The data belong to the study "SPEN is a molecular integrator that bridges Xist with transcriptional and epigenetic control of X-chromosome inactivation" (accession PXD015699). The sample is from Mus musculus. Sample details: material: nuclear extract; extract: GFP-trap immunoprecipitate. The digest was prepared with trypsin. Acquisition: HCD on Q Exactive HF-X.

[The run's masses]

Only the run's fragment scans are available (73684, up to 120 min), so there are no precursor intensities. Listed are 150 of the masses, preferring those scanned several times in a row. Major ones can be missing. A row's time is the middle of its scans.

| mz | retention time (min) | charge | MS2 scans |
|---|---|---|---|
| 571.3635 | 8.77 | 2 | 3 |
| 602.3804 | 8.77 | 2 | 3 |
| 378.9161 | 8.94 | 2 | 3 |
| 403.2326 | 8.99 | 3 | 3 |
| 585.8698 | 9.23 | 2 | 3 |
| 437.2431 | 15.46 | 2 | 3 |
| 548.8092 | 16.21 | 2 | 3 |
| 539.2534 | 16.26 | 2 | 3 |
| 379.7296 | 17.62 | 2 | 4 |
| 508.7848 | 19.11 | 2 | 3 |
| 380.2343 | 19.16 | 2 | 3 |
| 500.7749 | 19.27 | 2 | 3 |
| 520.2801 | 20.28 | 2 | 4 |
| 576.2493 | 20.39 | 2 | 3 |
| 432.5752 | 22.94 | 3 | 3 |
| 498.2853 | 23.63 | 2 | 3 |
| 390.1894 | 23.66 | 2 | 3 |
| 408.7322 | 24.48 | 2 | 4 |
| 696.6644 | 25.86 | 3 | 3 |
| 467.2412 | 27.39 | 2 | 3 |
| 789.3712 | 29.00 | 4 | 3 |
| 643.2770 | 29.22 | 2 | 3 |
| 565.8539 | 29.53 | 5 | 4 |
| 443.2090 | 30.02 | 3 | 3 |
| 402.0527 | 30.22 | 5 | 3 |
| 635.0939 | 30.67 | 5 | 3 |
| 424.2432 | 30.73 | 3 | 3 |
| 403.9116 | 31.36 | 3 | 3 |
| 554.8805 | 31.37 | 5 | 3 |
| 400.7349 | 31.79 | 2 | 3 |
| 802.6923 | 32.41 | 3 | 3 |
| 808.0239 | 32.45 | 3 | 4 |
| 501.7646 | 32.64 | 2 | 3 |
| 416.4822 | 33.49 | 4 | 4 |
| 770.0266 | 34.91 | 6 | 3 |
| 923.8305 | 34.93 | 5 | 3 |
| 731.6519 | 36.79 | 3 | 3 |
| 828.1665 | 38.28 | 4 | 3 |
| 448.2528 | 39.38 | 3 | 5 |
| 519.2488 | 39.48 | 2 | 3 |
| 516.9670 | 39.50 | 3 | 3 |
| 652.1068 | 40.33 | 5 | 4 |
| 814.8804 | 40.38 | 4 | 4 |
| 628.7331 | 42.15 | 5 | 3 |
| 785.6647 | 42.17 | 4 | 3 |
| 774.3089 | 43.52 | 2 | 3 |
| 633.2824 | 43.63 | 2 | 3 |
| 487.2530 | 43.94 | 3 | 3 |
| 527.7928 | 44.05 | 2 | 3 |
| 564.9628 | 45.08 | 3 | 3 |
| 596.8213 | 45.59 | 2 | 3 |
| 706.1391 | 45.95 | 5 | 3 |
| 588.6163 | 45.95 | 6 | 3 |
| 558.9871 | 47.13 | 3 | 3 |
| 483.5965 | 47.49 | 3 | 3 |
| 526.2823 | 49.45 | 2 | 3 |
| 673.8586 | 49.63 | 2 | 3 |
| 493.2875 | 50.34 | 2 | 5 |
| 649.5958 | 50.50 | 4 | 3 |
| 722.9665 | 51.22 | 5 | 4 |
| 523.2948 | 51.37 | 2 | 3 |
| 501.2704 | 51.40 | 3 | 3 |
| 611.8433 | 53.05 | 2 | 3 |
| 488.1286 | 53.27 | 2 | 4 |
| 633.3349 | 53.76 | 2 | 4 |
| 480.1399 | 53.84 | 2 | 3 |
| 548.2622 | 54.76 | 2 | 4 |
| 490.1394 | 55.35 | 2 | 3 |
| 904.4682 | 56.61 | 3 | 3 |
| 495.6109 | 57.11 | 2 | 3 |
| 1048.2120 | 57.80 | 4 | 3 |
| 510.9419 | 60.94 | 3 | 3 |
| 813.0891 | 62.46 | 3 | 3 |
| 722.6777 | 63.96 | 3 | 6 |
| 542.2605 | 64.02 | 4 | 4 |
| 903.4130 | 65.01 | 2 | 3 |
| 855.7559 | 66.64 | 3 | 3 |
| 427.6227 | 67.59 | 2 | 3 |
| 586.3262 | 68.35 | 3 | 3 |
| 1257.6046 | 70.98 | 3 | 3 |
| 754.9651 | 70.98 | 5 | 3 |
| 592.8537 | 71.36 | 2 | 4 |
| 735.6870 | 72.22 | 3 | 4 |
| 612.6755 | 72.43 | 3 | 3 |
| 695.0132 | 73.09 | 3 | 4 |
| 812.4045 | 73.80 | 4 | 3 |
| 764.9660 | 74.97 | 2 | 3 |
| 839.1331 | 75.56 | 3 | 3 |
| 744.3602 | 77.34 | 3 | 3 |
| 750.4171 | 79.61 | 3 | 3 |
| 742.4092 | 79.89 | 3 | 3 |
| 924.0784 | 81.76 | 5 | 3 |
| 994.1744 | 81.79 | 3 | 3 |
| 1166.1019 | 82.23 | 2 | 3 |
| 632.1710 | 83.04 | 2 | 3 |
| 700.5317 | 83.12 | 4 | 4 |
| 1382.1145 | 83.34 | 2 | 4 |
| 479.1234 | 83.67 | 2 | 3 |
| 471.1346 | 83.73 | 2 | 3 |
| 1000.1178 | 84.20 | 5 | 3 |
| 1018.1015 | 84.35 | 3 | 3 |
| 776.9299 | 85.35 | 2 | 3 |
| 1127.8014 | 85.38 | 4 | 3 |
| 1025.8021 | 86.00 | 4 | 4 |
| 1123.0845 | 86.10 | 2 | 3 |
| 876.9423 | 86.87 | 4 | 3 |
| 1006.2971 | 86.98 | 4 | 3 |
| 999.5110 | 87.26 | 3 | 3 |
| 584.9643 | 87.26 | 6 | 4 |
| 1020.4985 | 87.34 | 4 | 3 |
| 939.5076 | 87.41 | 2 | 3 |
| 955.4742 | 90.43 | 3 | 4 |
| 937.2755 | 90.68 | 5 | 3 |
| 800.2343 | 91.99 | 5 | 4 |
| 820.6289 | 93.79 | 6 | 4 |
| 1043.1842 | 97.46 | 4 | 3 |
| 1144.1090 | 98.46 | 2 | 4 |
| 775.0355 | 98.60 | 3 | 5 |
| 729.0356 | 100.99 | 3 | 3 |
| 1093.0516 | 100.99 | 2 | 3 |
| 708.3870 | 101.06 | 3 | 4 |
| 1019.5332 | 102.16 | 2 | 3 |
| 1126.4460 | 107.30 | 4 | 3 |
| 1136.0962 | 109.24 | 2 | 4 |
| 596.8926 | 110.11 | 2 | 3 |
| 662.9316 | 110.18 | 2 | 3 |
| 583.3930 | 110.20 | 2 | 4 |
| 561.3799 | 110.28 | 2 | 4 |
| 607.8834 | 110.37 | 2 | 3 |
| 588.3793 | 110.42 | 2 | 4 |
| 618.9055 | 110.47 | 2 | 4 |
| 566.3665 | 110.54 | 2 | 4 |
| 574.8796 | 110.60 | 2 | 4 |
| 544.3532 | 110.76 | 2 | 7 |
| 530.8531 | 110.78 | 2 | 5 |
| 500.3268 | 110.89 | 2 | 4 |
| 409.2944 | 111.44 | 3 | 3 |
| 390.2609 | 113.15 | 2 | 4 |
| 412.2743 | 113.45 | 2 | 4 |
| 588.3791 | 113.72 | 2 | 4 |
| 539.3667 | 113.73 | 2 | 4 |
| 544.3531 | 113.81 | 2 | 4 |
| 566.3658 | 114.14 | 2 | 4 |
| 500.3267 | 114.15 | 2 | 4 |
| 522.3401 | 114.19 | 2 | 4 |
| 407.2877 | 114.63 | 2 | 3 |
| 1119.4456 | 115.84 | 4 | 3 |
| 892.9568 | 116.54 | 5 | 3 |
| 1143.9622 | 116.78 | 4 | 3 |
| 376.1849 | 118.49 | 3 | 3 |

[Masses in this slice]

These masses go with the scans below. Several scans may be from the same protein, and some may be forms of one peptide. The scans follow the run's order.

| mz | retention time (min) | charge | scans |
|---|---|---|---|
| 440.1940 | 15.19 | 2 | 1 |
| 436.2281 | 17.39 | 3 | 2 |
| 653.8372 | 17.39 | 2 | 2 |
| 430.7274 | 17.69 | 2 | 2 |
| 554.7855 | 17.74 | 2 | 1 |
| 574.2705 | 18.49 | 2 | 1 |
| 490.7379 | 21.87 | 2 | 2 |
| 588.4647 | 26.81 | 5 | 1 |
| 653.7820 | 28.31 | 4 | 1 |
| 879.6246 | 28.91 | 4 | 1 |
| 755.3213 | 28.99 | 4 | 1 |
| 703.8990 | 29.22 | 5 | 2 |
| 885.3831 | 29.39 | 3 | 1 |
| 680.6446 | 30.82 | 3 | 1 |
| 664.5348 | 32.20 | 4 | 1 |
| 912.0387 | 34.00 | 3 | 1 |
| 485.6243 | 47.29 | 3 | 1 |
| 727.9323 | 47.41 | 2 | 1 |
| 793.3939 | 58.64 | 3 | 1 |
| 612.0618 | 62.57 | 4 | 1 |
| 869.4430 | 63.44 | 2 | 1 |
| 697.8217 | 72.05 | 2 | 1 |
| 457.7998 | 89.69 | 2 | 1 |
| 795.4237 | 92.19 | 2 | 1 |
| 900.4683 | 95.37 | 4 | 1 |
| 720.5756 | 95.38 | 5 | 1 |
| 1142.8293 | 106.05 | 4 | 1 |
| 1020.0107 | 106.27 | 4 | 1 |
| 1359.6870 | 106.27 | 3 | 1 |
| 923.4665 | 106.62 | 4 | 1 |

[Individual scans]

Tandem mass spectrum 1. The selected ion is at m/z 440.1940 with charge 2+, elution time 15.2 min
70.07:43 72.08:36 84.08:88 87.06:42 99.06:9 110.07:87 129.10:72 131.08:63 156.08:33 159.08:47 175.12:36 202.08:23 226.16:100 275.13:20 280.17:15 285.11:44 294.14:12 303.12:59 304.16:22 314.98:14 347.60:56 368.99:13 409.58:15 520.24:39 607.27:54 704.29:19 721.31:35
First choice: ASNSSEER, 99%
Source protein: Pre-mRNA-splicing regulator WTAP (Wtap, Q9ER69)
Assignments:
70.07 43 n/a
72.08 36 n/a
84.08 88 n/a
87.06 42 imm. N
99.06 9 n/a
110.07 87 n/a
129.10 72 n/a
131.08 63 a2
156.08 33 n/a
159.08 47 b2
175.12 36 y1
202.08 23 n/a
226.16 100 n/a
275.13 20 n/a
280.17 15 n/a
285.11 44 n/a
294.14 12 n/a
303.12 59 n/a
304.16 22 y2
314.98 14 n/a
347.60 56 n/a
368.99 13 n/a
409.58 15 n/a
520.24 39 y4
607.27 54 y5
704.29 19 y6-17
721.31 35 y6

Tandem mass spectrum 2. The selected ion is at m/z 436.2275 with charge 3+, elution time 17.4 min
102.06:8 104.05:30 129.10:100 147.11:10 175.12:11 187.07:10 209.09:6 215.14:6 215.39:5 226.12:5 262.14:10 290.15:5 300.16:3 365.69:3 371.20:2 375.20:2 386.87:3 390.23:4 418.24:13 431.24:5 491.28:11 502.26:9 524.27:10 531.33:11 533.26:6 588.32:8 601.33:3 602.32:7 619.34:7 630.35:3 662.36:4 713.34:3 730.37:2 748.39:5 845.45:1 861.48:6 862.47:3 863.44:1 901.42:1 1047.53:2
First choice: MKGELEQTKDK, 99%
Source protein: Pre-mRNA-splicing regulator WTAP (Wtap, Q9ER69)
Assignments:
102.06 8 imm. E
104.05 30 imm. M
129.10 100 y1-18
147.11 10 y1
175.12 11 n/a
187.07 10 n/a
209.09 6 n/a
215.14 6 n/a
215.39 5 n/a
226.12 5 n/a
262.14 10 y2
290.15 5 n/a
300.16 3 GEL internal
365.69 3 y6-18^2
371.20 2 n/a
375.20 2 n/a
386.87 3 n/a
390.23 4 y3
418.24 13 n/a
431.24 5 y7^2
491.28 11 y4
502.26 9 n/a
524.27 10 y9^2
531.33 11 n/a
533.26 6 n/a
588.32 8 y10^2
601.33 3 y5-18
602.32 7 y5-17
619.34 7 y5
630.35 3 n/a
662.36 4 n/a
713.34 3 n/a
730.37 2 y6-18
748.39 5 y6
845.45 1 n/a
861.48 6 y7
862.47 3 n/a
863.44 1 n/a
901.42 1 n/a
1047.53 2 y9

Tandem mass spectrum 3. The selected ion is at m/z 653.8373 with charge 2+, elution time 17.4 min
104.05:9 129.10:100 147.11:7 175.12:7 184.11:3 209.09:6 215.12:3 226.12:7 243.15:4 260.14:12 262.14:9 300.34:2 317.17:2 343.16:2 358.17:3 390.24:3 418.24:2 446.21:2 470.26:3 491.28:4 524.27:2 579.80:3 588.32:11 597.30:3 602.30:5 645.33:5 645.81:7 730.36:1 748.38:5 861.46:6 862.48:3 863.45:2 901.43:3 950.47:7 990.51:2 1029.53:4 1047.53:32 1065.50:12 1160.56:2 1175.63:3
Same neutral mass as scan 2, at another charge and at about the same time. Shared peaks include that scan's y2, y3, y4, y6, y7, y9, y9^2 and y10^2.
First choice: MKGELEQTKDK, 99%
Source protein: Pre-mRNA-splicing regulator WTAP (Wtap, Q9ER69)
Assignments:
104.05 9 imm. M
129.10 100 y1-18
147.11 7 y1
175.12 7 n/a
184.11 3 n/a
209.09 6 n/a
215.12 3 n/a
226.12 7 n/a
243.15 4 n/a
260.14 12 b2
262.14 9 y2
300.34 2 n/a
317.17 2 b3
343.16 2 n/a
358.17 3 n/a
390.24 3 y3
418.24 2 n/a
446.21 2 b4
470.26 3 n/a
491.28 4 y4
524.27 2 y9^2
579.80 3 y10-17^2
588.32 11 y10^2
597.30 3 n/a
602.30 5 n/a
645.33 5 parent-17^2
645.81 7 n/a
730.36 1 n/a
748.38 5 y6
861.46 6 y7
862.48 3 n/a
863.45 2 n/a
901.43 3 n/a
950.47 7 n/a
990.51 2 y8
1029.53 4 y9-18
1047.53 32 y9
1065.50 12 n/a
1160.56 2 b10
1175.63 3 y10

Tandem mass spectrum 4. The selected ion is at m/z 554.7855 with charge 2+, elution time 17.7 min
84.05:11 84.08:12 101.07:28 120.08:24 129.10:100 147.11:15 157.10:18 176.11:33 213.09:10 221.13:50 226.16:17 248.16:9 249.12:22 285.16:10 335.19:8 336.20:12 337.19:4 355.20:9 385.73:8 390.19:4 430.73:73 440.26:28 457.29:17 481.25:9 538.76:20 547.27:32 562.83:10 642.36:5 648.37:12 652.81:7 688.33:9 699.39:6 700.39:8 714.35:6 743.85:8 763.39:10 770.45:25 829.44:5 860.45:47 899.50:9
First choice: FTPDSQTGKK, 99%
Source protein: Pre-mRNA-splicing regulator WTAP (Wtap, Q9ER69)
Assignments:
84.05 11 imm. Q-17
84.08 12 imm. K-17
101.07 28 imm. Q
120.08 24 imm. F
129.10 100 y1-18
147.11 15 y1
157.10 18 n/a
176.11 33 n/a
213.09 10 n/a
221.13 50 a2
226.16 17 n/a
248.16 9 n/a
249.12 22 b2
285.16 10 n/a
335.19 8 n/a
336.20 12 n/a
337.19 4 n/a
355.20 9 n/a
385.73 8 n/a
390.19 4 n/a
430.73 73 y8^2
440.26 28 n/a
457.29 17 n/a
481.25 9 y9^2
538.76 20 n/a
547.27 32 n/a
562.83 10 n/a
642.36 5 n/a
648.37 12 y6
652.81 7 n/a
688.33 9 n/a
699.39 6 n/a
700.39 8 n/a
714.35 6 n/a
743.85 8 n/a
763.39 10 y7
770.45 25 n/a
829.44 5 n/a
860.45 47 y8
899.50 9 n/a

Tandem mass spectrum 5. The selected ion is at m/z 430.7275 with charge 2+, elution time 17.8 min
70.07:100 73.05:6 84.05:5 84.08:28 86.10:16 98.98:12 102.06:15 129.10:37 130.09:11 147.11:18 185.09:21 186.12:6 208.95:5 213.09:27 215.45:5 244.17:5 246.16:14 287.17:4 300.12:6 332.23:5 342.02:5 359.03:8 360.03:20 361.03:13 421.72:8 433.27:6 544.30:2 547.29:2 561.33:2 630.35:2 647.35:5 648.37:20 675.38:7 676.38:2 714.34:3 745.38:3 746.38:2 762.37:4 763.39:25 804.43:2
Relative to scan 4, this peptide measures about 248.12 Da lighter. Shared peaks include that scan's y1, y6 and y7.
First choice: PDSQTGKK, 99%
Source protein: Pre-mRNA-splicing regulator WTAP (Wtap, Q9ER69)
Assignments:
70.07 100 imm. P
73.05 6 n/a
84.05 5 imm. Q-17
84.08 28 imm. K-17
86.10 16 n/a
98.98 12 n/a
102.06 15 n/a
129.10 37 y1-18
130.09 11 y1-17
147.11 18 y1
185.09 21 a2
186.12 6 GK internal
208.95 5 n/a
213.09 27 b2
215.45 5 n/a
244.17 5 n/a
246.16 14 n/a
287.17 4 TGK internal
300.12 6 b3
332.23 5 y3
342.02 5 n/a
359.03 8 n/a
360.03 20 n/a
361.03 13 n/a
421.72 8 parent-18^2
433.27 6 y4
544.30 2 y5-17
547.29 2 n/a
561.33 2 y5
630.35 2 y6-18
647.35 5 n/a
648.37 20 y6
675.38 7 n/a
676.38 2 n/a
714.34 3 b7
745.38 3 y7-18
746.38 2 y7-17
762.37 4 n/a
763.39 25 y7
804.43 2 n/a

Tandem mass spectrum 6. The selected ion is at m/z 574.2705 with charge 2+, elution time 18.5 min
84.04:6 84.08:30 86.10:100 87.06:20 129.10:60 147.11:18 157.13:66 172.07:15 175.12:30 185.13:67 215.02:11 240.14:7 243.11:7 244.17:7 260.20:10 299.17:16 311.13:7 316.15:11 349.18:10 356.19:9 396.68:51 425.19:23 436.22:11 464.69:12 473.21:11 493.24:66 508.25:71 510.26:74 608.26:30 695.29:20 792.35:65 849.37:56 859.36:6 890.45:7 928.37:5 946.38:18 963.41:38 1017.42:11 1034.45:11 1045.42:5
First choice: LANGPSN(deam)GSSSR, 99%
Source protein: Pre-mRNA-splicing regulator WTAP (Wtap, Q9ER69)
Assignments:
84.04 6 n/a
84.08 30 n/a
86.10 100 imm. L/I
87.06 20 imm. N
129.10 60 n/a
147.11 18 n/a
157.13 66 a2
172.07 15 NG internal
175.12 30 y1
185.13 67 b2
215.02 11 n/a
240.14 7 n/a
243.11 7 ANG internal
244.17 7 n/a
260.20 10 n/a
299.17 16 b3
311.13 7 n/a
316.15 11 n/a
349.18 10 y3
356.19 9 b4
396.68 51 y8^2
425.19 23 y9^2
436.22 11 y4
464.69 12 n/a
473.21 11 y10-18^2
493.24 66 y5
508.25 71 n/a
510.26 74 n/a
608.26 30 y6
695.29 20 y7
792.35 65 y8
849.37 56 y9
859.36 6 n/a
890.45 7 n/a
928.37 5 n/a
946.38 18 y10-17
963.41 38 y10
1017.42 11 y11-17
1034.45 11 y11
1045.42 5 n/a

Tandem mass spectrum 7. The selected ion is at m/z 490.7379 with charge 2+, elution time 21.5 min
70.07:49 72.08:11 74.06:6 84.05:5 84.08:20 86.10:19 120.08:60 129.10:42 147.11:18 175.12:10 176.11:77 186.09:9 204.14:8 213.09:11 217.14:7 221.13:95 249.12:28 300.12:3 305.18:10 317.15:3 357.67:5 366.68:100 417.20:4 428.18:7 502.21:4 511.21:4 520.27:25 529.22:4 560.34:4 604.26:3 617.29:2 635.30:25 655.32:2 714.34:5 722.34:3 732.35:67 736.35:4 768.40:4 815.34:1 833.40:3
Compared with scan 4, the neutral mass is about 128.10 Da lighter. Shared peaks include that scan's b2 and y1. Shifted by that mass, divided by the ion's charge: that scan's y6 to 520.27 (y5 here), y7 to 635.30 (y6 here), y8 to 732.35 (y7 here), y8^2 to 366.68 (y7^2 here), y9^2 to 417.20 (y8^2 here).
First choice: FTPDSQTGK, 99%
Source protein: Pre-mRNA-splicing regulator WTAP (Wtap, Q9ER69)
Assignments:
70.07 49 imm. P
72.08 11 n/a
74.06 6 imm. T
84.05 5 imm. Q-17
84.08 20 imm. K-17
86.10 19 n/a
120.08 60 imm. F
129.10 42 y1-18
147.11 18 y1
175.12 10 n/a
176.11 77 n/a
186.09 9 n/a
204.14 8 y2
213.09 11 PD internal
217.14 7 n/a
221.13 95 a2
249.12 28 b2
300.12 3 PDS internal
305.18 10 y3
317.15 3 SQT internal
357.67 5 y7-18^2
366.68 100 y7^2
417.20 4 y8^2
428.18 7 PDSQ internal
502.21 4 n/a
511.21 4 n/a
520.27 25 y5
529.22 4 PDSQT internal
560.34 4 n/a
604.26 3 n/a
617.29 2 y6-18
635.30 25 y6
655.32 2 n/a
714.34 5 y7-18
722.34 3 n/a
732.35 67 y7
736.35 4 n/a
768.40 4 n/a
815.34 1 n/a
833.40 3 y8

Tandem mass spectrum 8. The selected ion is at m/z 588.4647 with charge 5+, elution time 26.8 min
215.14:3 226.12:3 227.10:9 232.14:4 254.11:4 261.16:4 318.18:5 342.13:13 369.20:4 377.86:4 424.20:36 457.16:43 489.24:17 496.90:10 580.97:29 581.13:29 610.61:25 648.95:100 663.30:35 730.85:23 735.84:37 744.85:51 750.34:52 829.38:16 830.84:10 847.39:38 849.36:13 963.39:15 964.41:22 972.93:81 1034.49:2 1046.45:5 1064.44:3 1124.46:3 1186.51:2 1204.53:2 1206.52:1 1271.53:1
First choice: QRTSGSGFHREGSTPEDDFPSSSGNGNK, 90%
Source protein: Pre-mRNA-splicing regulator WTAP (Wtap, Q9ER69)
Assignments:
215.14 3 n/a
226.12 3 n/a
227.10 9 PE internal
232.14 4 n/a
254.11 4 n/a
261.16 4 y2
318.18 5 y3
342.13 13 PED internal
369.20 4 n/a
377.86 4 n/a
424.20 36 y9^2
457.16 43 PEDD internal
489.24 17 y5
496.90 10 b14^3
580.97 29 n/a
581.13 29 n/a
610.61 25 b17^3
648.95 100 b18^3
663.30 35 y7
730.85 23 n/a
735.84 37 b14-18^2
744.85 51 b14^2
750.34 52 y8
829.38 16 y9-18
830.84 10 n/a
847.39 38 y9
849.36 13 n/a
963.39 15 n/a
964.41 22 b18-17^2
972.93 81 b18^2
1034.49 2 n/a
1046.45 5 b19^2
1064.44 3 n/a
1124.46 3 n/a
1186.51 2 n/a
1204.53 2 n/a
1206.52 1 n/a
1271.53 1 n/a

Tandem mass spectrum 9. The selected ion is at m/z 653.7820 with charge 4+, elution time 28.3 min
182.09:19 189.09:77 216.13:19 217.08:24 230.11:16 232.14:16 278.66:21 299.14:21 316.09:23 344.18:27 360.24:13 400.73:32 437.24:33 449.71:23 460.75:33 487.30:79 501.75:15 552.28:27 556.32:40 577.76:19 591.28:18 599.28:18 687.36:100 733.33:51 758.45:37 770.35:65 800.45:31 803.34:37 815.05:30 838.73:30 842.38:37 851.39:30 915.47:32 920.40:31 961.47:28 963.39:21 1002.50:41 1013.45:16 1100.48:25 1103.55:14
First choice: STQSENQHQGAQDTSDLMS(ph)PSKR, 90%
Source protein: Integrator complex subunit 10 (Ints10, Q8K2A7)
Assignments:
182.09 19 n/a
189.09 77 b2
216.13 19 SK internal
217.08 24 SE internal
230.11 16 TQ internal
232.14 16 n/a
278.66 21 y5-98^2
299.14 21 b3-18
316.09 23 n/a
344.18 27 y6-98^2
360.24 13 n/a
400.73 32 y7-98^2
437.24 33 n/a
449.71 23 y7^2
460.75 33 n/a
487.30 79 y4
501.75 15 y9-98^2
552.28 27 y10-98^2
556.32 40 y5-98
577.76 19 n/a
591.28 18 n/a
599.28 18 n/a
687.36 100 y6-98
733.33 51 n/a
758.45 37 n/a
770.35 65 n/a
800.45 31 y7-98
803.34 37 n/a
815.05 30 n/a
838.73 30 n/a
842.38 37 n/a
851.39 30 n/a
915.47 32 y8-98
920.40 31 n/a
961.47 28 n/a
963.39 21 n/a
1002.50 41 y9-98
1013.45 16 y8
1100.48 25 y9
1103.55 14 y10-98

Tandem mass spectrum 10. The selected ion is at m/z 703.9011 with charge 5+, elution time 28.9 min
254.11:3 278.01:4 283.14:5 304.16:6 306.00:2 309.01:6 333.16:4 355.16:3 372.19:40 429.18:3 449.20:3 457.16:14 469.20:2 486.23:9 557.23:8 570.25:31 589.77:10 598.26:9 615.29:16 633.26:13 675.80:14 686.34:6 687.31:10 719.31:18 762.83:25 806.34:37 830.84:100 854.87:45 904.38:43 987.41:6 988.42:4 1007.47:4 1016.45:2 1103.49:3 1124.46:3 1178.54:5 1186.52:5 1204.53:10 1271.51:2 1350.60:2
First choice: TSGSGFHREGSTPEDDFPSSSGN(deam)GNKASNSSEER, 90%
Source protein: Pre-mRNA-splicing regulator WTAP (Wtap, Q9ER69)
Assignments:
254.11 3 n/a
278.01 4 n/a
283.14 5 n/a
304.16 6 y2
306.00 2 n/a
309.01 6 n/a
333.16 4 n/a
355.16 3 n/a
372.19 40 n/a
429.18 3 n/a
449.20 3 n/a
457.16 14 PEDD internal
469.20 2 n/a
486.23 9 n/a
557.23 8 n/a
570.25 31 y17^3
589.77 10 y11^2
598.26 9 n/a
615.29 16 n/a
633.26 13 n/a
675.80 14 y13^2
686.34 6 n/a
687.31 10 n/a
719.31 18 y14^2
762.83 25 y15^2
806.34 37 y16^2
830.84 100 b16^2
854.87 45 y17^2
904.38 43 b17^2
987.41 6 b19-18^2
988.42 4 n/a
1007.47 4 y9
1016.45 2 b10
1103.49 3 b11
1124.46 3 n/a
1178.54 5 y11
1186.52 5 b12-18
1204.53 10 b12
1271.51 2 n/a
1350.60 2 y13

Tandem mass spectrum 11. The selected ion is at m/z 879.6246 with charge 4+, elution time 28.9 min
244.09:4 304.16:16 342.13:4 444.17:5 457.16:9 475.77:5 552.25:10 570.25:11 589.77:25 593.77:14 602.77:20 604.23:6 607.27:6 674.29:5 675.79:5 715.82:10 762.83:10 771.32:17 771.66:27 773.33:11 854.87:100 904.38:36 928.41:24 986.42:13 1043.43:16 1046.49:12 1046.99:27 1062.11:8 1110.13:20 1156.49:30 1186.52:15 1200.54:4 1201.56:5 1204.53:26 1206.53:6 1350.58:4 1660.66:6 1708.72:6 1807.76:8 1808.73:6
The same neutral mass as scan 10, at another charge and at about the same time. The peaks in common include scan 10's b17^2, y2, y11^2, y13, y13^2, y15^2, y17^2 and y17^3.
First choice: TSGSGFHREGSTPEDDFPSSSGN(deam)GNKASNSSEER, 85%
Source protein: Pre-mRNA-splicing regulator WTAP (Wtap, Q9ER69)
Assignments:
244.09 4 n/a
304.16 16 y2
342.13 4 PED internal
444.17 5 n/a
457.16 9 PEDD internal
475.77 5 n/a
552.25 10 b11^2
570.25 11 y17^3
589.77 25 y11^2
593.77 14 b12-18^2
602.77 20 b12^2
604.23 6 PEDDF internal
607.27 6 y5
674.29 5 b7
675.79 5 y13^2
715.82 10 b14^2
762.83 10 y15^2
771.32 17 y22^3
771.66 27 y22^3 isotope
773.33 11 b15^2
854.87 100 y17^2
904.38 36 b17^2
928.41 24 y18^2
986.42 13 n/a
1043.43 16 y20^2
1046.49 12 n/a
1046.99 27 n/a
1062.11 8 n/a
1110.13 20 n/a
1156.49 30 y22^2
1186.52 15 b12-18
1200.54 4 n/a
1201.56 5 n/a
1204.53 26 b12
1206.53 6 n/a
1350.58 4 y13
1660.66 6 n/a
1708.72 6 y17
1807.76 8 b17
1808.73 6 n/a

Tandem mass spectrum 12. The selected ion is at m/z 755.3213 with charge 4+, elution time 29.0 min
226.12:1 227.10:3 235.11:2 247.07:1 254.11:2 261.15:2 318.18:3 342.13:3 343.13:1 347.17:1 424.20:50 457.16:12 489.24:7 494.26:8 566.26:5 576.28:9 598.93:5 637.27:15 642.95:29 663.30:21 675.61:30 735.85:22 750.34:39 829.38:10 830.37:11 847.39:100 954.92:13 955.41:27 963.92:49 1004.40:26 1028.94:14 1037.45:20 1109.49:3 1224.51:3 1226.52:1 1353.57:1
First choice: QRTS(ph)GSGFHREGSTPEDDFPSSSGNGNK, 20% / QRTSGSGFHREGST(ph)PEDDFPSSSGNGNK, 20% / QRTSGS(ph)GFHREGSTPEDDFPSSSGNGNK, 20% / QRTSGSGFHREGS(ph)TPEDDFPSSSGNGNK, 15%
Positional isomers that this scan does not fully resolve.
Source protein: Pre-mRNA-splicing regulator WTAP (Wtap, Q9ER69), if the peptide is right
Assignments (first sequence):
226.12 1 n/a
227.10 3 PE internal
235.11 2 n/a
247.07 1 n/a
254.11 2 n/a
261.15 2 y2
318.18 3 y3
342.13 3 PED internal
343.13 1 n/a
347.17 1 n/a
424.20 50 y9^2
457.16 12 PEDD internal
489.24 7 y5
494.26 8 n/a
566.26 5 n/a
576.28 9 y6
598.93 5 b16^3
637.27 15 b17^3
642.95 29 n/a
663.30 21 y7
675.61 30 b18^3
735.85 22 b14-98^2
750.34 39 y8
829.38 10 y9-18
830.37 11 y9-17
847.39 100 y9
954.92 13 n/a
955.41 27 n/a
963.92 49 b18-98^2
1004.40 26 b18-17^2
1028.94 14 n/a
1037.45 20 b19-98^2
1109.49 3 y11
1224.51 3 y12
1226.52 1 n/a
1353.57 1 y13

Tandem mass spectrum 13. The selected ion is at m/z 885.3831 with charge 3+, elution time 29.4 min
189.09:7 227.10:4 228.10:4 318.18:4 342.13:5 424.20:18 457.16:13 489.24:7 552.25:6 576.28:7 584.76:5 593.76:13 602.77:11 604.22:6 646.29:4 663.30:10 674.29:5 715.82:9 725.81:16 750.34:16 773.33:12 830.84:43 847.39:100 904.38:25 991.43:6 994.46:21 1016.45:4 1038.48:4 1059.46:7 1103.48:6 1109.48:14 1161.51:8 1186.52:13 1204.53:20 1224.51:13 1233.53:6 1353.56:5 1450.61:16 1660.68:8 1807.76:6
Against scan 8, this peptide measures about 284.16 Da lighter. The peaks in common include scan 8's y3, y5, y7, y8, y9 and y9^2. Moved by the same mass, divided by the ion's charge: scan 8's b14^2 to 602.77 (b12^2 here), b18^2 to 830.84 (b16^2 here), b19^2 to 904.38 (b17^2 here).
First choice: TSGSGFHREGSTPEDDFPSSSGNGNK, 99%
Source protein: Pre-mRNA-splicing regulator WTAP (Wtap, Q9ER69)
Assignments:
189.09 7 b2
227.10 4 PE internal
228.10 4 b3-18
318.18 4 y3
342.13 5 PED internal
424.20 18 y9^2
457.16 13 PEDD internal
489.24 7 y5
552.25 6 b11^2
576.28 7 y6
584.76 5 n/a
593.76 13 b12-18^2
602.77 11 b12^2
604.22 6 PEDDF internal
646.29 4 a7
663.30 10 y7
674.29 5 b7
715.82 9 b14^2
725.81 16 y14^2
750.34 16 y8
773.33 12 b15^2
830.84 43 b16^2
847.39 100 y9
904.38 25 b17^2
991.43 6 n/a
994.46 21 y10
1016.45 4 b10
1038.48 4 n/a
1059.46 7 y20^2
1103.48 6 b11
1109.48 14 y11
1161.51 8 y22^2
1186.52 13 b12-18
1204.53 20 b12
1224.51 13 y12
1233.53 6 y24^2
1353.56 5 y13
1450.61 16 y14
1660.68 8 b16
1807.76 6 b17

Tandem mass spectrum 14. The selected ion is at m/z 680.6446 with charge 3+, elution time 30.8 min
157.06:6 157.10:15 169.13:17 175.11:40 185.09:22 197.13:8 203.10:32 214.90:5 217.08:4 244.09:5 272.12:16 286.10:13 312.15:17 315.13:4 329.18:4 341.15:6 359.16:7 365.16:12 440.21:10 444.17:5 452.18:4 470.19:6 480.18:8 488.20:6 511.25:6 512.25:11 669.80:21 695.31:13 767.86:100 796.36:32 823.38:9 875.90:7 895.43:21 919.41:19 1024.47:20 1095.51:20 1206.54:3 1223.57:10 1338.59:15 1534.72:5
First choice: TTSSEPVDQAEVTSKDCSR, 99%
Source protein: Pre-mRNA-splicing regulator WTAP (Wtap, Q9ER69)
Assignments:
157.06 6 n/a
157.10 15 n/a
169.13 17 PV-28 internal
175.11 40 a2
185.09 22 b2-18
197.13 8 PV internal
203.10 32 b2
214.90 5 n/a
217.08 4 SE internal
244.09 5 DQ internal
272.12 16 b3-18
286.10 13 n/a
312.15 17 PVD internal
315.13 4 DQA internal
329.18 4 n/a
341.15 6 n/a
359.16 7 b4-18
365.16 12 y3
440.21 10 PVDQ internal
444.17 5 DQAE internal
452.18 4 n/a
470.19 6 n/a
480.18 8 y4
488.20 6 b5-18
511.25 6 PVDQA internal
512.25 11 n/a
669.80 21 y12^2
695.31 13 y6
767.86 100 y14^2
796.36 32 y7
823.38 9 y15-18^2
875.90 7 y16^2
895.43 21 y8
919.41 19 y17^2
1024.47 20 y9
1095.51 20 y10
1206.54 3 y11-17
1223.57 10 y11
1338.59 15 y12
1534.72 5 y14

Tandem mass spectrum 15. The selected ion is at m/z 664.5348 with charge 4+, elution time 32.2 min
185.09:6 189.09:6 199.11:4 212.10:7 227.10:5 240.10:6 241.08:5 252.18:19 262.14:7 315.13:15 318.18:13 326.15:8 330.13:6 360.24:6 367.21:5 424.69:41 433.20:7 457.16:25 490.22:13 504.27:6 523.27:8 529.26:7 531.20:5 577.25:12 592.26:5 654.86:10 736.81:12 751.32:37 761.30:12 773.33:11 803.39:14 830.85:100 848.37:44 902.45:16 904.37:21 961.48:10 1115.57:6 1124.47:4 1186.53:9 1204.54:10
Against scan 13, the neutral mass is about 0.98 Da heavier. Shared peaks include that scan's b2, b12, b15^2, b16^2, b17^2 and y3. Shifted by that mass, divided by the ion's charge: scan 13's y5 to 490.22, y6 to 577.25, y8 to 751.32, y9 to 848.37, y9^2 to 424.69.
First choice: TSGSGFHREGSTPEDDFPSSSGN(deam)GNK, 85%
Source protein: Pre-mRNA-splicing regulator WTAP (Wtap, Q9ER69)
Assignments:
185.09 6 PS internal
189.09 6 b2
199.11 4 TP internal
212.10 7 n/a
227.10 5 PE internal
240.10 6 n/a
241.08 5 n/a
252.18 19 n/a
262.14 7 n/a
315.13 15 b4-18
318.18 13 y3
326.15 8 n/a
330.13 6 n/a
360.24 6 n/a
367.21 5 n/a
424.69 41 y9^2
433.20 7 y4
457.16 25 PEDD internal
490.22 13 y5
504.27 6 n/a
523.27 8 n/a
529.26 7 n/a
531.20 5 PSSSGN(deam) internal
577.25 12 y6
592.26 5 n/a
654.86 10 n/a
736.81 12 n/a
751.32 37 y8
761.30 12 n/a
773.33 11 b15^2
803.39 14 n/a
830.85 100 b16^2
848.37 44 y9
902.45 16 n/a
904.37 21 b17^2
961.48 10 n/a
1115.57 6 n/a
1124.47 4 y21-18^2
1186.53 9 b12-18
1204.54 10 b12

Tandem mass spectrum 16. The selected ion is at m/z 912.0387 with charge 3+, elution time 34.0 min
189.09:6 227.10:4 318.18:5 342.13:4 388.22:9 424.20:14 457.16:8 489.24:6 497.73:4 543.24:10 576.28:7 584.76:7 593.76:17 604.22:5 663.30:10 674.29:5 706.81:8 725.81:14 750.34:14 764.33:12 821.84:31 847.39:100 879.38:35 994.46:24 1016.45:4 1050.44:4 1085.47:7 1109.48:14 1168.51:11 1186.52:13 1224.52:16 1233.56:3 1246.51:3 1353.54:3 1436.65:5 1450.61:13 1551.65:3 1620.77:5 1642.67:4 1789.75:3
Relative to scan 13, this peptide measures about 79.97 Da heavier. Shared peaks include that scan's y9, y9^2, y10, y11, y12, y13, y14 and y14^2.
First choice: TSGSGFHREGS(ph)TPEDDFPSSSGNGNK, 85%
Source protein: Pre-mRNA-splicing regulator WTAP (Wtap, Q9ER69)
Assignments:
189.09 6 b2
227.10 4 PE internal
318.18 5 y3
342.13 4 PED internal
388.22 9 n/a
424.20 14 y9^2
457.16 8 PEDD internal
489.24 6 y5
497.73 4 y10^2
543.24 10 b11-98^2
576.28 7 y6
584.76 7 n/a
593.76 17 b12-98^2
604.22 5 PEDDF internal
663.30 10 y7
674.29 5 b7
706.81 8 b14-98^2
725.81 14 y14^2
750.34 14 y8
764.33 12 b15-98^2
821.84 31 b16-98^2
847.39 100 y9
879.38 35 parent-98^3
994.46 24 y10
1016.45 4 b10
1050.44 4 y20-98^2
1085.47 7 b11-98
1109.48 14 y11
1168.51 11 n/a
1186.52 13 b12-98
1224.52 16 y12
1233.56 3 n/a
1246.51 3 n/a
1353.54 3 y13
1436.65 5 n/a
1450.61 13 y14
1551.65 3 y15
1620.77 5 n/a
1642.67 4 b16-98
1789.75 3 b17-98

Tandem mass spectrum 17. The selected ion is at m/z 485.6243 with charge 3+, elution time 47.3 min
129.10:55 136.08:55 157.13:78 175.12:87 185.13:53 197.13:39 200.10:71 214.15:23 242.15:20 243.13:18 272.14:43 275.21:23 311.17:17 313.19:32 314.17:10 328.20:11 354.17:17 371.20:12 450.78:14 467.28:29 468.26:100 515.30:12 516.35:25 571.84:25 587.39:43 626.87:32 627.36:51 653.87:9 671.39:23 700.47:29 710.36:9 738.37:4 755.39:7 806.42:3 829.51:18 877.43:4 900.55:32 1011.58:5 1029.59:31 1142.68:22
First choice: IAQLEAELALQKK, 99%
Source protein: Pre-mRNA-splicing regulator WTAP (Wtap, Q9ER69)
Assignments:
129.10 55 y1-18
136.08 55 n/a
157.13 78 a2
175.12 87 n/a
185.13 53 b2
197.13 39 n/a
200.10 71 AQ internal
214.15 23 QL-28 internal
242.15 20 QL internal
243.13 18 LE internal
272.14 43 n/a
275.21 23 y2
311.17 17 n/a
313.19 32 b3
314.17 10 n/a
328.20 11 n/a
354.17 17 n/a
371.20 12 n/a
450.78 14 y8^2
467.28 29 n/a
468.26 100 n/a
515.30 12 y9^2
516.35 25 y4
571.84 25 y10^2
587.39 43 y5
626.87 32 y11-18^2
627.36 51 y11-17^2
653.87 9 n/a
671.39 23 y12^2
700.47 29 y6
710.36 9 n/a
738.37 4 b7-17
755.39 7 b7
806.42 3 n/a
829.51 18 y7
877.43 4 n/a
900.55 32 y8
1011.58 5 y9-18
1029.59 31 y9
1142.68 22 y10

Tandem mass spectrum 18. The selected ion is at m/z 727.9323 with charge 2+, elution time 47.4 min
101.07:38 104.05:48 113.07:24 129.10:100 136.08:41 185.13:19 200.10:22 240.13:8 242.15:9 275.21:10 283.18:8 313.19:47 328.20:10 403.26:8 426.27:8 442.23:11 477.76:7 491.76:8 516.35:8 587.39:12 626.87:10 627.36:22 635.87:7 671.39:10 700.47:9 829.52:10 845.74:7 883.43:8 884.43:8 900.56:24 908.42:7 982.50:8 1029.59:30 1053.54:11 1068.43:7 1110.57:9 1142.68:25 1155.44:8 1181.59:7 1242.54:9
Same neutral mass as scan 17, at another charge and at about the same time. The peaks in common include scan 17's y4, y5, y6, y7, y8, y9, y10 and y12^2.
First choice: IAQLEAELALQKK, 99%
Source protein: Pre-mRNA-splicing regulator WTAP (Wtap, Q9ER69)
Assignments:
101.07 38 imm. Q
104.05 48 n/a
113.07 24 n/a
129.10 100 y1-18
136.08 41 n/a
185.13 19 b2
200.10 22 n/a
240.13 8 n/a
242.15 9 n/a
275.21 10 y2
283.18 8 n/a
313.19 47 b3
328.20 10 n/a
403.26 8 y3
426.27 8 b4
442.23 11 AQLE internal
477.76 7 n/a
491.76 8 n/a
516.35 8 y4
587.39 12 y5
626.87 10 y11-18^2
627.36 22 y11-17^2
635.87 7 y11^2
671.39 10 y12^2
700.47 9 y6
829.52 10 y7
845.74 7 n/a
883.43 8 n/a
884.43 8 n/a
900.56 24 y8
908.42 7 n/a
982.50 8 n/a
1029.59 30 y9
1053.54 11 n/a
1068.43 7 n/a
1110.57 9 n/a
1142.68 25 y10
1155.44 8 n/a
1181.59 7 n/a
1242.54 9 n/a

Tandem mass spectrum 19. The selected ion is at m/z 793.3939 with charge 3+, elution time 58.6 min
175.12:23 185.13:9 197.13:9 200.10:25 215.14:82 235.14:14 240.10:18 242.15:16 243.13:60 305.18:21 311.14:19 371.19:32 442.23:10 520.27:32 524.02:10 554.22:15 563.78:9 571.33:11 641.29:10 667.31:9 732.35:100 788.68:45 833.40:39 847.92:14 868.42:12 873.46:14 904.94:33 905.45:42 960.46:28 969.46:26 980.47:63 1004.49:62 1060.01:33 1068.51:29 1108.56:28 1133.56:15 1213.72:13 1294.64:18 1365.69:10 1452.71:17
Relative to scan 7, this peptide measures about 1397.70 Da heavier. The peaks in common include scan 7's y3, y5, y7 and y8.
First choice: LEQAQNELSAWKFTPDSQTGK, 99%
Source protein: Pre-mRNA-splicing regulator WTAP (Wtap, Q9ER69)
Assignments:
175.12 23 n/a
185.13 9 n/a
197.13 9 n/a
200.10 25 QA internal
215.14 82 a2
235.14 14 n/a
240.10 18 n/a
242.15 16 n/a
243.13 60 b2
305.18 21 y3
311.14 19 n/a
371.19 32 b3
442.23 10 b4
520.27 32 y5
524.02 10 n/a
554.22 15 n/a
563.78 9 n/a
571.33 11 n/a
641.29 10 n/a
667.31 9 b6-17
732.35 100 y7
788.68 45 n/a
833.40 39 y8
847.92 14 y15^2
868.42 12 n/a
873.46 14 n/a
904.94 33 y16^2
905.45 42 y16^2 isotope
960.46 28 y17-17^2
969.46 26 n/a
980.47 63 y9
1004.49 62 y18^2
1060.01 33 y19-17^2
1068.51 29 y19^2
1108.56 28 y10
1133.56 15 n/a
1213.72 13 n/a
1294.64 18 y11
1365.69 10 y12
1452.71 17 y13

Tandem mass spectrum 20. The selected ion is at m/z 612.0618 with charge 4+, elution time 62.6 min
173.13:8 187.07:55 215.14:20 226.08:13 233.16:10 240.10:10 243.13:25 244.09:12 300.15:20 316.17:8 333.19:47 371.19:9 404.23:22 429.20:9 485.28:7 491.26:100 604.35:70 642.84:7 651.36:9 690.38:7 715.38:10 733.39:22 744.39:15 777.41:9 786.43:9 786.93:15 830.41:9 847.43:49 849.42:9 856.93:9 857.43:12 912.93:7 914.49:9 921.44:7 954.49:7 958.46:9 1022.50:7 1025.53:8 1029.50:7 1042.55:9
First choice: GELEQTKDKLEQAQNELSAWK, 99%
Source protein: Pre-mRNA-splicing regulator WTAP (Wtap, Q9ER69)
Assignments:
173.13 8 n/a
187.07 55 b2
215.14 20 EL-28 internal
226.08 13 NE-18 internal
233.16 10 n/a
240.10 10 n/a
243.13 25 EL internal
244.09 12 NE internal
300.15 20 b3
316.17 8 y2-17
333.19 47 y2
371.19 9 LEQ internal
404.23 22 y3
429.20 9 b4
485.28 7 n/a
491.26 100 y4
604.35 70 y5
642.84 7 n/a
651.36 9 n/a
690.38 7 n/a
715.38 10 y6-18
733.39 22 y6
744.39 15 n/a
777.41 9 n/a
786.43 9 n/a
786.93 15 n/a
830.41 9 n/a
847.43 49 y7
849.42 9 n/a
856.93 9 b15^2
857.43 12 b15^2 isotope
912.93 7 b16-17^2
914.49 9 n/a
921.44 7 b16^2
954.49 7 n/a
958.46 9 y8-17
1022.50 7 n/a
1025.53 8 n/a
1029.50 7 y9-17
1042.55 9 n/a

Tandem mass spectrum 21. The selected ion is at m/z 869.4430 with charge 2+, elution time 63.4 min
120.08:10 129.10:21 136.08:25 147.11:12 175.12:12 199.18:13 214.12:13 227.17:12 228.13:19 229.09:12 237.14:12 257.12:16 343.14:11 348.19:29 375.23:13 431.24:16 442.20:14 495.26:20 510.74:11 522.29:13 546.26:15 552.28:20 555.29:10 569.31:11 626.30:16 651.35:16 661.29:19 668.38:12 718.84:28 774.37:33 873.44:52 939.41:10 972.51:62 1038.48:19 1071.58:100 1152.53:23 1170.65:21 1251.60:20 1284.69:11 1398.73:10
First choice: HVQN(deam)GLDSSVNVQGAVL, 70% / HVQ(deam)NGLDSSVNVQGAVL, 5%
Positional isomers that this scan does not fully resolve.
Source protein: Pre-mRNA-splicing regulator WTAP (Wtap, Q9ER69), if the peptide is right
Assignments (first sequence):
120.08 10 n/a
129.10 21 n/a
136.08 25 n/a
147.11 12 n/a
175.12 12 n/a
199.18 13 n/a
214.12 13 n/a
227.17 12 n/a
228.13 19 n/a
229.09 12 n/a
237.14 12 b2
257.12 16 n/a
343.14 11 n/a
348.19 29 n/a
375.23 13 n/a
431.24 16 n/a
442.20 14 n/a
495.26 20 n/a
510.74 11 b10-18^2
522.29 13 n/a
546.26 15 n/a
552.28 20 n/a
555.29 10 n/a
569.31 11 n/a
626.30 16 b12^2
651.35 16 n/a
661.29 19 n/a
668.38 12 n/a
718.84 28 b14^2
774.37 33 n/a
873.44 52 n/a
939.41 10 b9
972.51 62 n/a
1038.48 19 b10
1071.58 100 n/a
1152.53 23 b11
1170.65 21 n/a
1251.60 20 b12
1284.69 11 n/a
1398.73 10 n/a

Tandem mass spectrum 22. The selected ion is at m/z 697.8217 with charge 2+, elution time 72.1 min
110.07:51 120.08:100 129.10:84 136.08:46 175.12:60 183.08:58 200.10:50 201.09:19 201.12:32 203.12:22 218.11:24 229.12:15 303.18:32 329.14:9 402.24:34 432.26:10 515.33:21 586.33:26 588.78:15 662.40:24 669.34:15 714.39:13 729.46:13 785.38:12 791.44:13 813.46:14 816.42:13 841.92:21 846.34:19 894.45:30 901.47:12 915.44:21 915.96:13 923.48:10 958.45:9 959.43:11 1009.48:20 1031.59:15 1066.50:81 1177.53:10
First choice: (ac)-SAQGDCEFLVQR, 99%
Source protein: Integrator complex subunit 10 (Ints10, Q8K2A7)
Assignments:
110.07 51 n/a
120.08 100 imm. F
129.10 84 n/a
136.08 46 n/a
175.12 60 y1
183.08 58 b2-18
200.10 50 AQ internal
201.09 19 b2
201.12 32 n/a
203.12 22 n/a
218.11 24 n/a
229.12 15 n/a
303.18 32 y2
329.14 9 b3
402.24 34 y3
432.26 10 n/a
515.33 21 y4
586.33 26 n/a
588.78 15 y10-18^2
662.40 24 y5
669.34 15 n/a
714.39 13 n/a
729.46 13 n/a
785.38 12 n/a
791.44 13 y6
813.46 14 n/a
816.42 13 n/a
841.92 21 n/a
846.34 19 n/a
894.45 30 y7
901.47 12 n/a
915.44 21 n/a
915.96 13 n/a
923.48 10 n/a
958.45 9 n/a
959.43 11 n/a
1009.48 20 y8
1031.59 15 n/a
1066.50 81 y9
1177.53 10 y10-17

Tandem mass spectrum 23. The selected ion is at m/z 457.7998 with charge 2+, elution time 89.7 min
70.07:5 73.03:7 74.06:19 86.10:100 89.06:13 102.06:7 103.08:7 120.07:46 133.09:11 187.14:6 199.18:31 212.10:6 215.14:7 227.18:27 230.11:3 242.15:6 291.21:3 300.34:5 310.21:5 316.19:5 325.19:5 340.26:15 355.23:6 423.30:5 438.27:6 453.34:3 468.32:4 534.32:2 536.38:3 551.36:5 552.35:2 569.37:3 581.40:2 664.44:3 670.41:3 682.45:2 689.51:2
First choice: ILLLQTLT, 99%
Source protein: Integrator complex subunit 10 (Ints10, Q8K2A7)
Assignments:
70.07 5 n/a
73.03 7 n/a
74.06 19 imm. T
86.10 100 imm. L/I
89.06 13 n/a
102.06 7 y1-18
103.08 7 n/a
120.07 46 y1
133.09 11 n/a
187.14 6 n/a
199.18 31 a2
212.10 6 QT-18 internal
215.14 7 y2-18
227.18 27 b2
230.11 3 QT internal
242.15 6 LQ internal
291.21 3 n/a
300.34 5 n/a
310.21 5 n/a
316.19 5 y3-18
325.19 5 n/a
340.26 15 b3
355.23 6 LLQ internal
423.30 5 n/a
438.27 6 n/a
453.34 3 b4
468.32 4 LLLQ internal
534.32 2 n/a
536.38 3 n/a
551.36 5 n/a
552.35 2 n/a
569.37 3 n/a
581.40 2 b5
664.44 3 b6-18
670.41 3 y6-18
682.45 2 b6
689.51 2 n/a

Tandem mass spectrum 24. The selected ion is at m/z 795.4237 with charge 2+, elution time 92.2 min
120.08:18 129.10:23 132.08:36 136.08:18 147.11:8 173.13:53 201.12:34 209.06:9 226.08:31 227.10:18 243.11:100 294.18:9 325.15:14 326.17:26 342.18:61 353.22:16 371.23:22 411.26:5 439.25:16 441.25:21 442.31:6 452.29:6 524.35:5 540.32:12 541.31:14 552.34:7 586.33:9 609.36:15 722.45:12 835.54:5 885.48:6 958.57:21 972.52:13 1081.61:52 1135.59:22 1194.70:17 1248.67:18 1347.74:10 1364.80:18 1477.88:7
First choice: NQVLYSTMLVFFK, 99%
Source protein: Integrator complex subunit 10 (Ints10, Q8K2A7)
Assignments:
120.08 18 imm. F
129.10 23 y1-18
132.08 36 n/a
136.08 18 imm. Y
147.11 8 y1
173.13 53 n/a
201.12 34 n/a
209.06 9 n/a
226.08 31 b2-17
227.10 18 n/a
243.11 100 b2
294.18 9 y2
325.15 14 b3-17
326.17 26 n/a
342.18 61 b3
353.22 16 n/a
371.23 22 n/a
411.26 5 n/a
439.25 16 n/a
441.25 21 y3
442.31 6 n/a
452.29 6 n/a
524.35 5 n/a
540.32 12 y4
541.31 14 n/a
552.34 7 n/a
586.33 9 n/a
609.36 15 n/a
722.45 12 n/a
835.54 5 n/a
885.48 6 y7
958.57 21 n/a
972.52 13 y8
1081.61 52 n/a
1135.59 22 y9
1194.70 17 n/a
1248.67 18 y10
1347.74 10 y11
1364.80 18 n/a
1477.88 7 n/a

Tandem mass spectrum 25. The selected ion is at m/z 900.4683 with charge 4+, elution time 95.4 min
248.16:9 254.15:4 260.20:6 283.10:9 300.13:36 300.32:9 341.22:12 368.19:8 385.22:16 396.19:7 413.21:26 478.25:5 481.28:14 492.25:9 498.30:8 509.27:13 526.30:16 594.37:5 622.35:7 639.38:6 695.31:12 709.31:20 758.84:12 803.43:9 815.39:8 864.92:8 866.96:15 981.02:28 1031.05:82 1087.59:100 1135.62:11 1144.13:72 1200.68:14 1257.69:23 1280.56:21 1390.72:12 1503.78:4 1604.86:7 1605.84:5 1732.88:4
First choice: AFTDSRDDMALGHVIVLLQQEWPRGENLFLK, 60%
Source protein: Integrator complex subunit 10 (Ints10, Q8K2A7), if the peptide is right
Assignments:
248.16 9 n/a
254.15 4 n/a
260.20 6 y2
283.10 9 n/a
300.13 36 n/a
300.32 9 n/a
341.22 12 n/a
368.19 8 n/a
385.22 16 n/a
396.19 7 n/a
413.21 26 n/a
478.25 5 n/a
481.28 14 n/a
492.25 9 n/a
498.30 8 n/a
509.27 13 n/a
526.30 16 n/a
594.37 5 n/a
622.35 7 n/a
639.38 6 n/a
695.31 12 n/a
709.31 20 b13^2
758.84 12 b14^2
803.43 9 y7-17
815.39 8 b15^2
864.92 8 b16^2
866.96 15 n/a
981.02 28 n/a
1031.05 82 n/a
1087.59 100 n/a
1135.62 11 n/a
1144.13 72 n/a
1200.68 14 n/a
1257.69 23 n/a
1280.56 21 b12
1390.72 12 n/a
1503.78 4 n/a
1604.86 7 n/a
1605.84 5 n/a
1732.88 4 n/a
Apparently also in the isolation window: GQNLLLTNLQTIQGILERSETETK, charge 3, m/z 900.49; its peaks: y2 248.16, b3 300.13, b4 413.21, y4 478.25, b5 526.30, b6 639.38, y12 1390.72

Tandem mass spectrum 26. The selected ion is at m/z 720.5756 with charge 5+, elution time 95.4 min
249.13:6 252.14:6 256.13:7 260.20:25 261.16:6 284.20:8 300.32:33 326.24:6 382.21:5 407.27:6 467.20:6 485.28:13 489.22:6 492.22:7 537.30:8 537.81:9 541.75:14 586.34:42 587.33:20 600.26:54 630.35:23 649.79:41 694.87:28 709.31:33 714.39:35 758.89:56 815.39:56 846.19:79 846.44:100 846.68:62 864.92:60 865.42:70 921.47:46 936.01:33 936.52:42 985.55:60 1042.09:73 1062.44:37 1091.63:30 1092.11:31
First choice: AFTDSRDDMALGHVIVLLQQEWPRGENLFLK, 90%
Source protein: Integrator complex subunit 10 (Ints10, Q8K2A7)
Assignments:
249.13 6 FT internal
252.14 6 n/a
256.13 7 n/a
260.20 25 y2
261.16 6 LF internal
284.20 8 n/a
300.32 33 n/a
326.24 6 IVL internal
382.21 5 n/a
407.27 6 y3
467.20 6 n/a
485.28 13 n/a
489.22 6 n/a
492.22 7 n/a
537.30 8 y9^2
537.81 9 n/a
541.75 14 n/a
586.34 42 n/a
587.33 20 n/a
600.26 54 n/a
630.35 23 y10^2
649.79 41 n/a
694.87 28 y11^2
709.31 33 b13^2
714.39 35 n/a
758.89 56 y12^2
815.39 56 b15^2
846.19 79 n/a
846.44 100 n/a
846.68 62 n/a
864.92 60 b16^2
865.42 70 b16^2 isotope
921.47 46 b17^2
936.01 33 y15^2
936.52 42 y15^2 isotope
985.55 60 y16^2
1042.09 73 y17^2
1062.44 37 n/a
1091.63 30 y18^2
1092.11 31 n/a

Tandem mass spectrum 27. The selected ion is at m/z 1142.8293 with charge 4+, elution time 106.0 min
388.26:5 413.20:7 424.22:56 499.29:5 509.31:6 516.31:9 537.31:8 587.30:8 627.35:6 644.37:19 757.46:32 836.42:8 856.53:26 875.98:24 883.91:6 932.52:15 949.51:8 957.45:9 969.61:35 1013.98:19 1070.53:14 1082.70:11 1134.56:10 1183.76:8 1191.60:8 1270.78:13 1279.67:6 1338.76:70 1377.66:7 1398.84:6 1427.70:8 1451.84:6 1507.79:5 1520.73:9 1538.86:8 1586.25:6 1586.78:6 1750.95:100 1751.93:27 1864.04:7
First choice: KYSEELKSSQDELNDFIIQLDEEVEGMQSTILVLQQQLK, 90%
Source protein: Pre-mRNA-splicing regulator WTAP (Wtap, Q9ER69)
Assignments:
388.26 5 y3
413.20 7 n/a
424.22 56 n/a
499.29 5 y4-17
509.31 6 n/a
516.31 9 y4
537.31 8 n/a
587.30 8 n/a
627.35 6 y5-17
644.37 19 y5
757.46 32 y6
836.42 8 n/a
856.53 26 y7
875.98 24 n/a
883.91 6 b15^2
932.52 15 n/a
949.51 8 n/a
957.45 9 b16^2
969.61 35 y8
1013.98 19 b17^2
1070.53 14 b18^2
1082.70 11 y9
1134.56 10 b19^2
1183.76 8 n/a
1191.60 8 n/a
1270.78 13 y11
1279.67 6 n/a
1338.76 70 n/a
1377.66 7 b23^2
1398.84 6 y12
1427.70 8 n/a
1451.84 6 n/a
1507.79 5 y26-17^2
1520.73 9 b13-17
1538.86 8 n/a
1586.25 6 n/a
1586.78 6 n/a
1750.95 100 n/a
1751.93 27 n/a
1864.04 7 n/a

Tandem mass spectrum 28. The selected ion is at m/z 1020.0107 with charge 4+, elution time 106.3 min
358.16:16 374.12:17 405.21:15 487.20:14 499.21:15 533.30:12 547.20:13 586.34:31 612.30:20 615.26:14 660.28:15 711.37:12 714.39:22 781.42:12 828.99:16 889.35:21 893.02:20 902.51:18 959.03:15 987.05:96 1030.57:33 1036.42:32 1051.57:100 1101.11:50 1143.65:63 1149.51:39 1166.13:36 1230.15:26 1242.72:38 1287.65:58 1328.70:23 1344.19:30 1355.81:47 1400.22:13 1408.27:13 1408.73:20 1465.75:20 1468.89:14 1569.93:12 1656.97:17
First choice: SSQDELNDFIIQLDEEVEGMQSTILVLQQQLKETR, 99%
Source protein: Pre-mRNA-splicing regulator WTAP (Wtap, Q9ER69)
Assignments:
358.16 16 DEL internal
374.12 17 DEE internal
405.21 15 y3
487.20 14 LDEE internal
499.21 15 n/a
533.30 12 y4
547.20 13 b5
586.34 31 n/a
612.30 20 n/a
615.26 14 n/a
660.28 15 b6
711.37 12 n/a
714.39 22 n/a
781.42 12 n/a
828.99 16 y14^2
889.35 21 b8
893.02 20 y15^2
902.51 18 y7
959.03 15 n/a
987.05 96 y17^2
1030.57 33 y8
1036.42 32 b9
1051.57 100 y18^2
1101.11 50 y19^2
1143.65 63 y9
1149.51 39 b10
1166.13 36 n/a
1230.15 26 y21^2
1242.72 38 y10
1287.65 58 y22^2
1328.70 23 n/a
1344.19 30 y23^2
1355.81 47 y11
1400.22 13 n/a
1408.27 13 n/a
1408.73 20 n/a
1465.75 20 n/a
1468.89 14 y12
1569.93 12 y13
1656.97 17 y14

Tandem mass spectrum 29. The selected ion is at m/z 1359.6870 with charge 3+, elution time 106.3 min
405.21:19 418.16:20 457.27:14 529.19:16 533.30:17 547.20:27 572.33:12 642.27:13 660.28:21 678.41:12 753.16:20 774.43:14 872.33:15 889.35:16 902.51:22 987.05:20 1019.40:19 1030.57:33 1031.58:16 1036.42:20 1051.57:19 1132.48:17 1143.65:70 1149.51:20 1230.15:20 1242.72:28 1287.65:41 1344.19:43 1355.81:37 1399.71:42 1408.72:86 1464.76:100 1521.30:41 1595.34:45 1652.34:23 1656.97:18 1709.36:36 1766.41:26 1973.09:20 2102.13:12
Same neutral mass as scan 28, at another charge and at about the same time. Recurring here: that scan's y10, y11, y14, y17^2, y18^2, y21^2, y22^2 and y23^2.
First choice: SSQDELNDFIIQLDEEVEGMQSTILVLQQQLKETR, 99%
Source protein: Pre-mRNA-splicing regulator WTAP (Wtap, Q9ER69)
Assignments:
405.21 19 y3
418.16 20 b4
457.27 14 n/a
529.19 16 b5-18
533.30 17 y4
547.20 27 b5
572.33 12 y9^2
642.27 13 b6-18
660.28 21 b6
678.41 12 y11^2
753.16 20 n/a
774.43 14 y6
872.33 15 b8-17
889.35 16 b8
902.51 22 y7
987.05 20 y17^2
1019.40 19 b9-17
1030.57 33 y8
1031.58 16 n/a
1036.42 20 b9
1051.57 19 y18^2
1132.48 17 b10-17
1143.65 70 y9
1149.51 20 b10
1230.15 20 y21^2
1242.72 28 y10
1287.65 41 y22^2
1344.19 43 y23^2
1355.81 37 y11
1399.71 42 y24-17^2
1408.72 86 n/a
1464.76 100 y25^2
1521.30 41 y26^2
1595.34 45 n/a
1652.34 23 y28^2
1656.97 18 y14
1709.36 36 y29^2
1766.41 26 n/a
1973.09 20 y17
2102.13 12 y18

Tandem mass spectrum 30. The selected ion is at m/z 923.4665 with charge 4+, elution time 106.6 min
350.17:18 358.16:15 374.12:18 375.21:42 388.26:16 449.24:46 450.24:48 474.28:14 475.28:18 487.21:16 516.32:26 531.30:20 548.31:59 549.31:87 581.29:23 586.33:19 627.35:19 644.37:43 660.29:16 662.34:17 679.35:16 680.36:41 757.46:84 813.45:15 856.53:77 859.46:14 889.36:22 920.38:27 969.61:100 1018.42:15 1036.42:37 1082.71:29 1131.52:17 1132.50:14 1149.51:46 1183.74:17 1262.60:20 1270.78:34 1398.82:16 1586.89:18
Compared with scan 28, the neutral mass is about 386.18 Da lighter. Shared peaks include scan 28's b6, b8, b9 and b10. Moved by the same mass: scan 28's y8 to 644.37 (y5 here), y9 to 757.46 (y6 here), y10 to 856.53 (y7 here), y11 to 969.61 (y8 here), y12 to 1082.71 (y9 here).
First choice: SSQDELNDFIIQLDEEVEGMQSTILVLQQQLK, 99%
Source protein: Pre-mRNA-splicing regulator WTAP (Wtap, Q9ER69)
Assignments:
350.17 18 n/a
358.16 15 DEL internal
374.12 18 DEE internal
375.21 42 n/a
388.26 16 y3
449.24 46 n/a
450.24 48 n/a
474.28 14 n/a
475.28 18 n/a
487.21 16 LDEE internal
516.32 26 y4
531.30 20 n/a
548.31 59 n/a
549.31 87 n/a
581.29 23 n/a
586.33 19 n/a
627.35 19 y5-17
644.37 43 y5
660.29 16 b6
662.34 17 n/a
679.35 16 n/a
680.36 41 n/a
757.46 84 y6
813.45 15 n/a
856.53 77 y7
859.46 14 n/a
889.36 22 b8
920.38 27 n/a
969.61 100 y8
1018.42 15 b9-18
1036.42 37 b9
1082.71 29 y9
1131.52 17 n/a
1132.50 14 b10-17
1149.51 46 b10
1183.74 17 y10
1262.60 20 b11
1270.78 34 y11
1398.82 16 y12
1586.89 18 y14

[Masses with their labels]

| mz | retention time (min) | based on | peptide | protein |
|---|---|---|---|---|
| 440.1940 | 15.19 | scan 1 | ASNSSEER | Wtap |
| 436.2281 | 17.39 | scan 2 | MKGELEQTKDK | Wtap |
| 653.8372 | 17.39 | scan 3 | MKGELEQTKDK | Wtap |
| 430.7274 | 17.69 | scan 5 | PDSQTGKK | Wtap |
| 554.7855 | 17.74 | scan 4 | FTPDSQTGKK | Wtap |
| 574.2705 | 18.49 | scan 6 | LANGPSN(deam)GSSSR | Wtap |
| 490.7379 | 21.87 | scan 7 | FTPDSQTGK | Wtap |
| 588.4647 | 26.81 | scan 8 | QRTSGSGFHREGSTPEDDFPSSSGNGNK | Wtap |
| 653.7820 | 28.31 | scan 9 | STQSENQHQGAQDTSDLMS(ph)PSKR | Ints10 |
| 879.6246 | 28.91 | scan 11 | TSGSGFHREGSTPEDDFPSSSGN(deam)GNKASNSSEER | Wtap |
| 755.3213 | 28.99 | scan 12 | QRTS(ph)GSGFHREGSTPEDDFPSSSGNGNK (only a guess) | Wtap, if the peptide is right |
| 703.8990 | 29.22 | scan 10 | TSGSGFHREGSTPEDDFPSSSGN(deam)GNKASNSSEER | Wtap |
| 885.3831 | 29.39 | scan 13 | TSGSGFHREGSTPEDDFPSSSGNGNK | Wtap |
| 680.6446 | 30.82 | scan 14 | TTSSEPVDQAEVTSKDCSR | Wtap |
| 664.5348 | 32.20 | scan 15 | TSGSGFHREGSTPEDDFPSSSGN(deam)GNK | Wtap |
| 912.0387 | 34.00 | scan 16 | TSGSGFHREGS(ph)TPEDDFPSSSGNGNK | Wtap |
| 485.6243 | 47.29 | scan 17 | IAQLEAELALQKK | Wtap |
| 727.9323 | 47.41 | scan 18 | IAQLEAELALQKK | Wtap |
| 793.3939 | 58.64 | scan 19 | LEQAQNELSAWKFTPDSQTGK | Wtap |
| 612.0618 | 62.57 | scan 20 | GELEQTKDKLEQAQNELSAWK | Wtap |
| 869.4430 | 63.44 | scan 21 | HVQN(deam)GLDSSVNVQGAVL (uncertain) | Wtap, if the peptide is right |
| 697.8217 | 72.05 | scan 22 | (ac)-SAQGDCEFLVQR | Ints10 |
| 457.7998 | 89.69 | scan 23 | ILLLQTLT | Ints10 |
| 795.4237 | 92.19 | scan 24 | NQVLYSTMLVFFK | Ints10 |
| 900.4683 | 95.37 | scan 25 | AFTDSRDDMALGHVIVLLQQEWPRGENLFLK (uncertain) | Ints10, if the peptide is right |
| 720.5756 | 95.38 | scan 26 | AFTDSRDDMALGHVIVLLQQEWPRGENLFLK | Ints10 |
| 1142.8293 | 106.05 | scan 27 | KYSEELKSSQDELNDFIIQLDEEVEGMQSTILVLQQQLK | Wtap |
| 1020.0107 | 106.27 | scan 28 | SSQDELNDFIIQLDEEVEGMQSTILVLQQQLKETR | Wtap |
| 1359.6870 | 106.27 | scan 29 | SSQDELNDFIIQLDEEVEGMQSTILVLQQQLKETR | Wtap |
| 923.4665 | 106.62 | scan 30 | SSQDELNDFIIQLDEEVEGMQSTILVLQQQLK | Wtap |

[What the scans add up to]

- Scans 1, 2, 3, 4, 5, 6, 7, 8, 10, 11, 13, 14, 15, 16, 17, 18, 19, 20, 27, 28, 29 and 30: 16 peptides of Pre-mRNA-splicing regulator WTAP (Wtap, Q9ER69). These scans cover residues 124-156, 180-233 and 254-320 of its 396 residues. Scans 12 and 21 may belong here too.
- Scans 9, 22, 23, 24 and 26: 5 peptides of Integrator complex subunit 10 (Ints10, Q8K2A7). These scans cover residues 2-13, 213-235, 308-320, 576-606 and 703-710 of its 710 residues. Scan 25 may belong here too.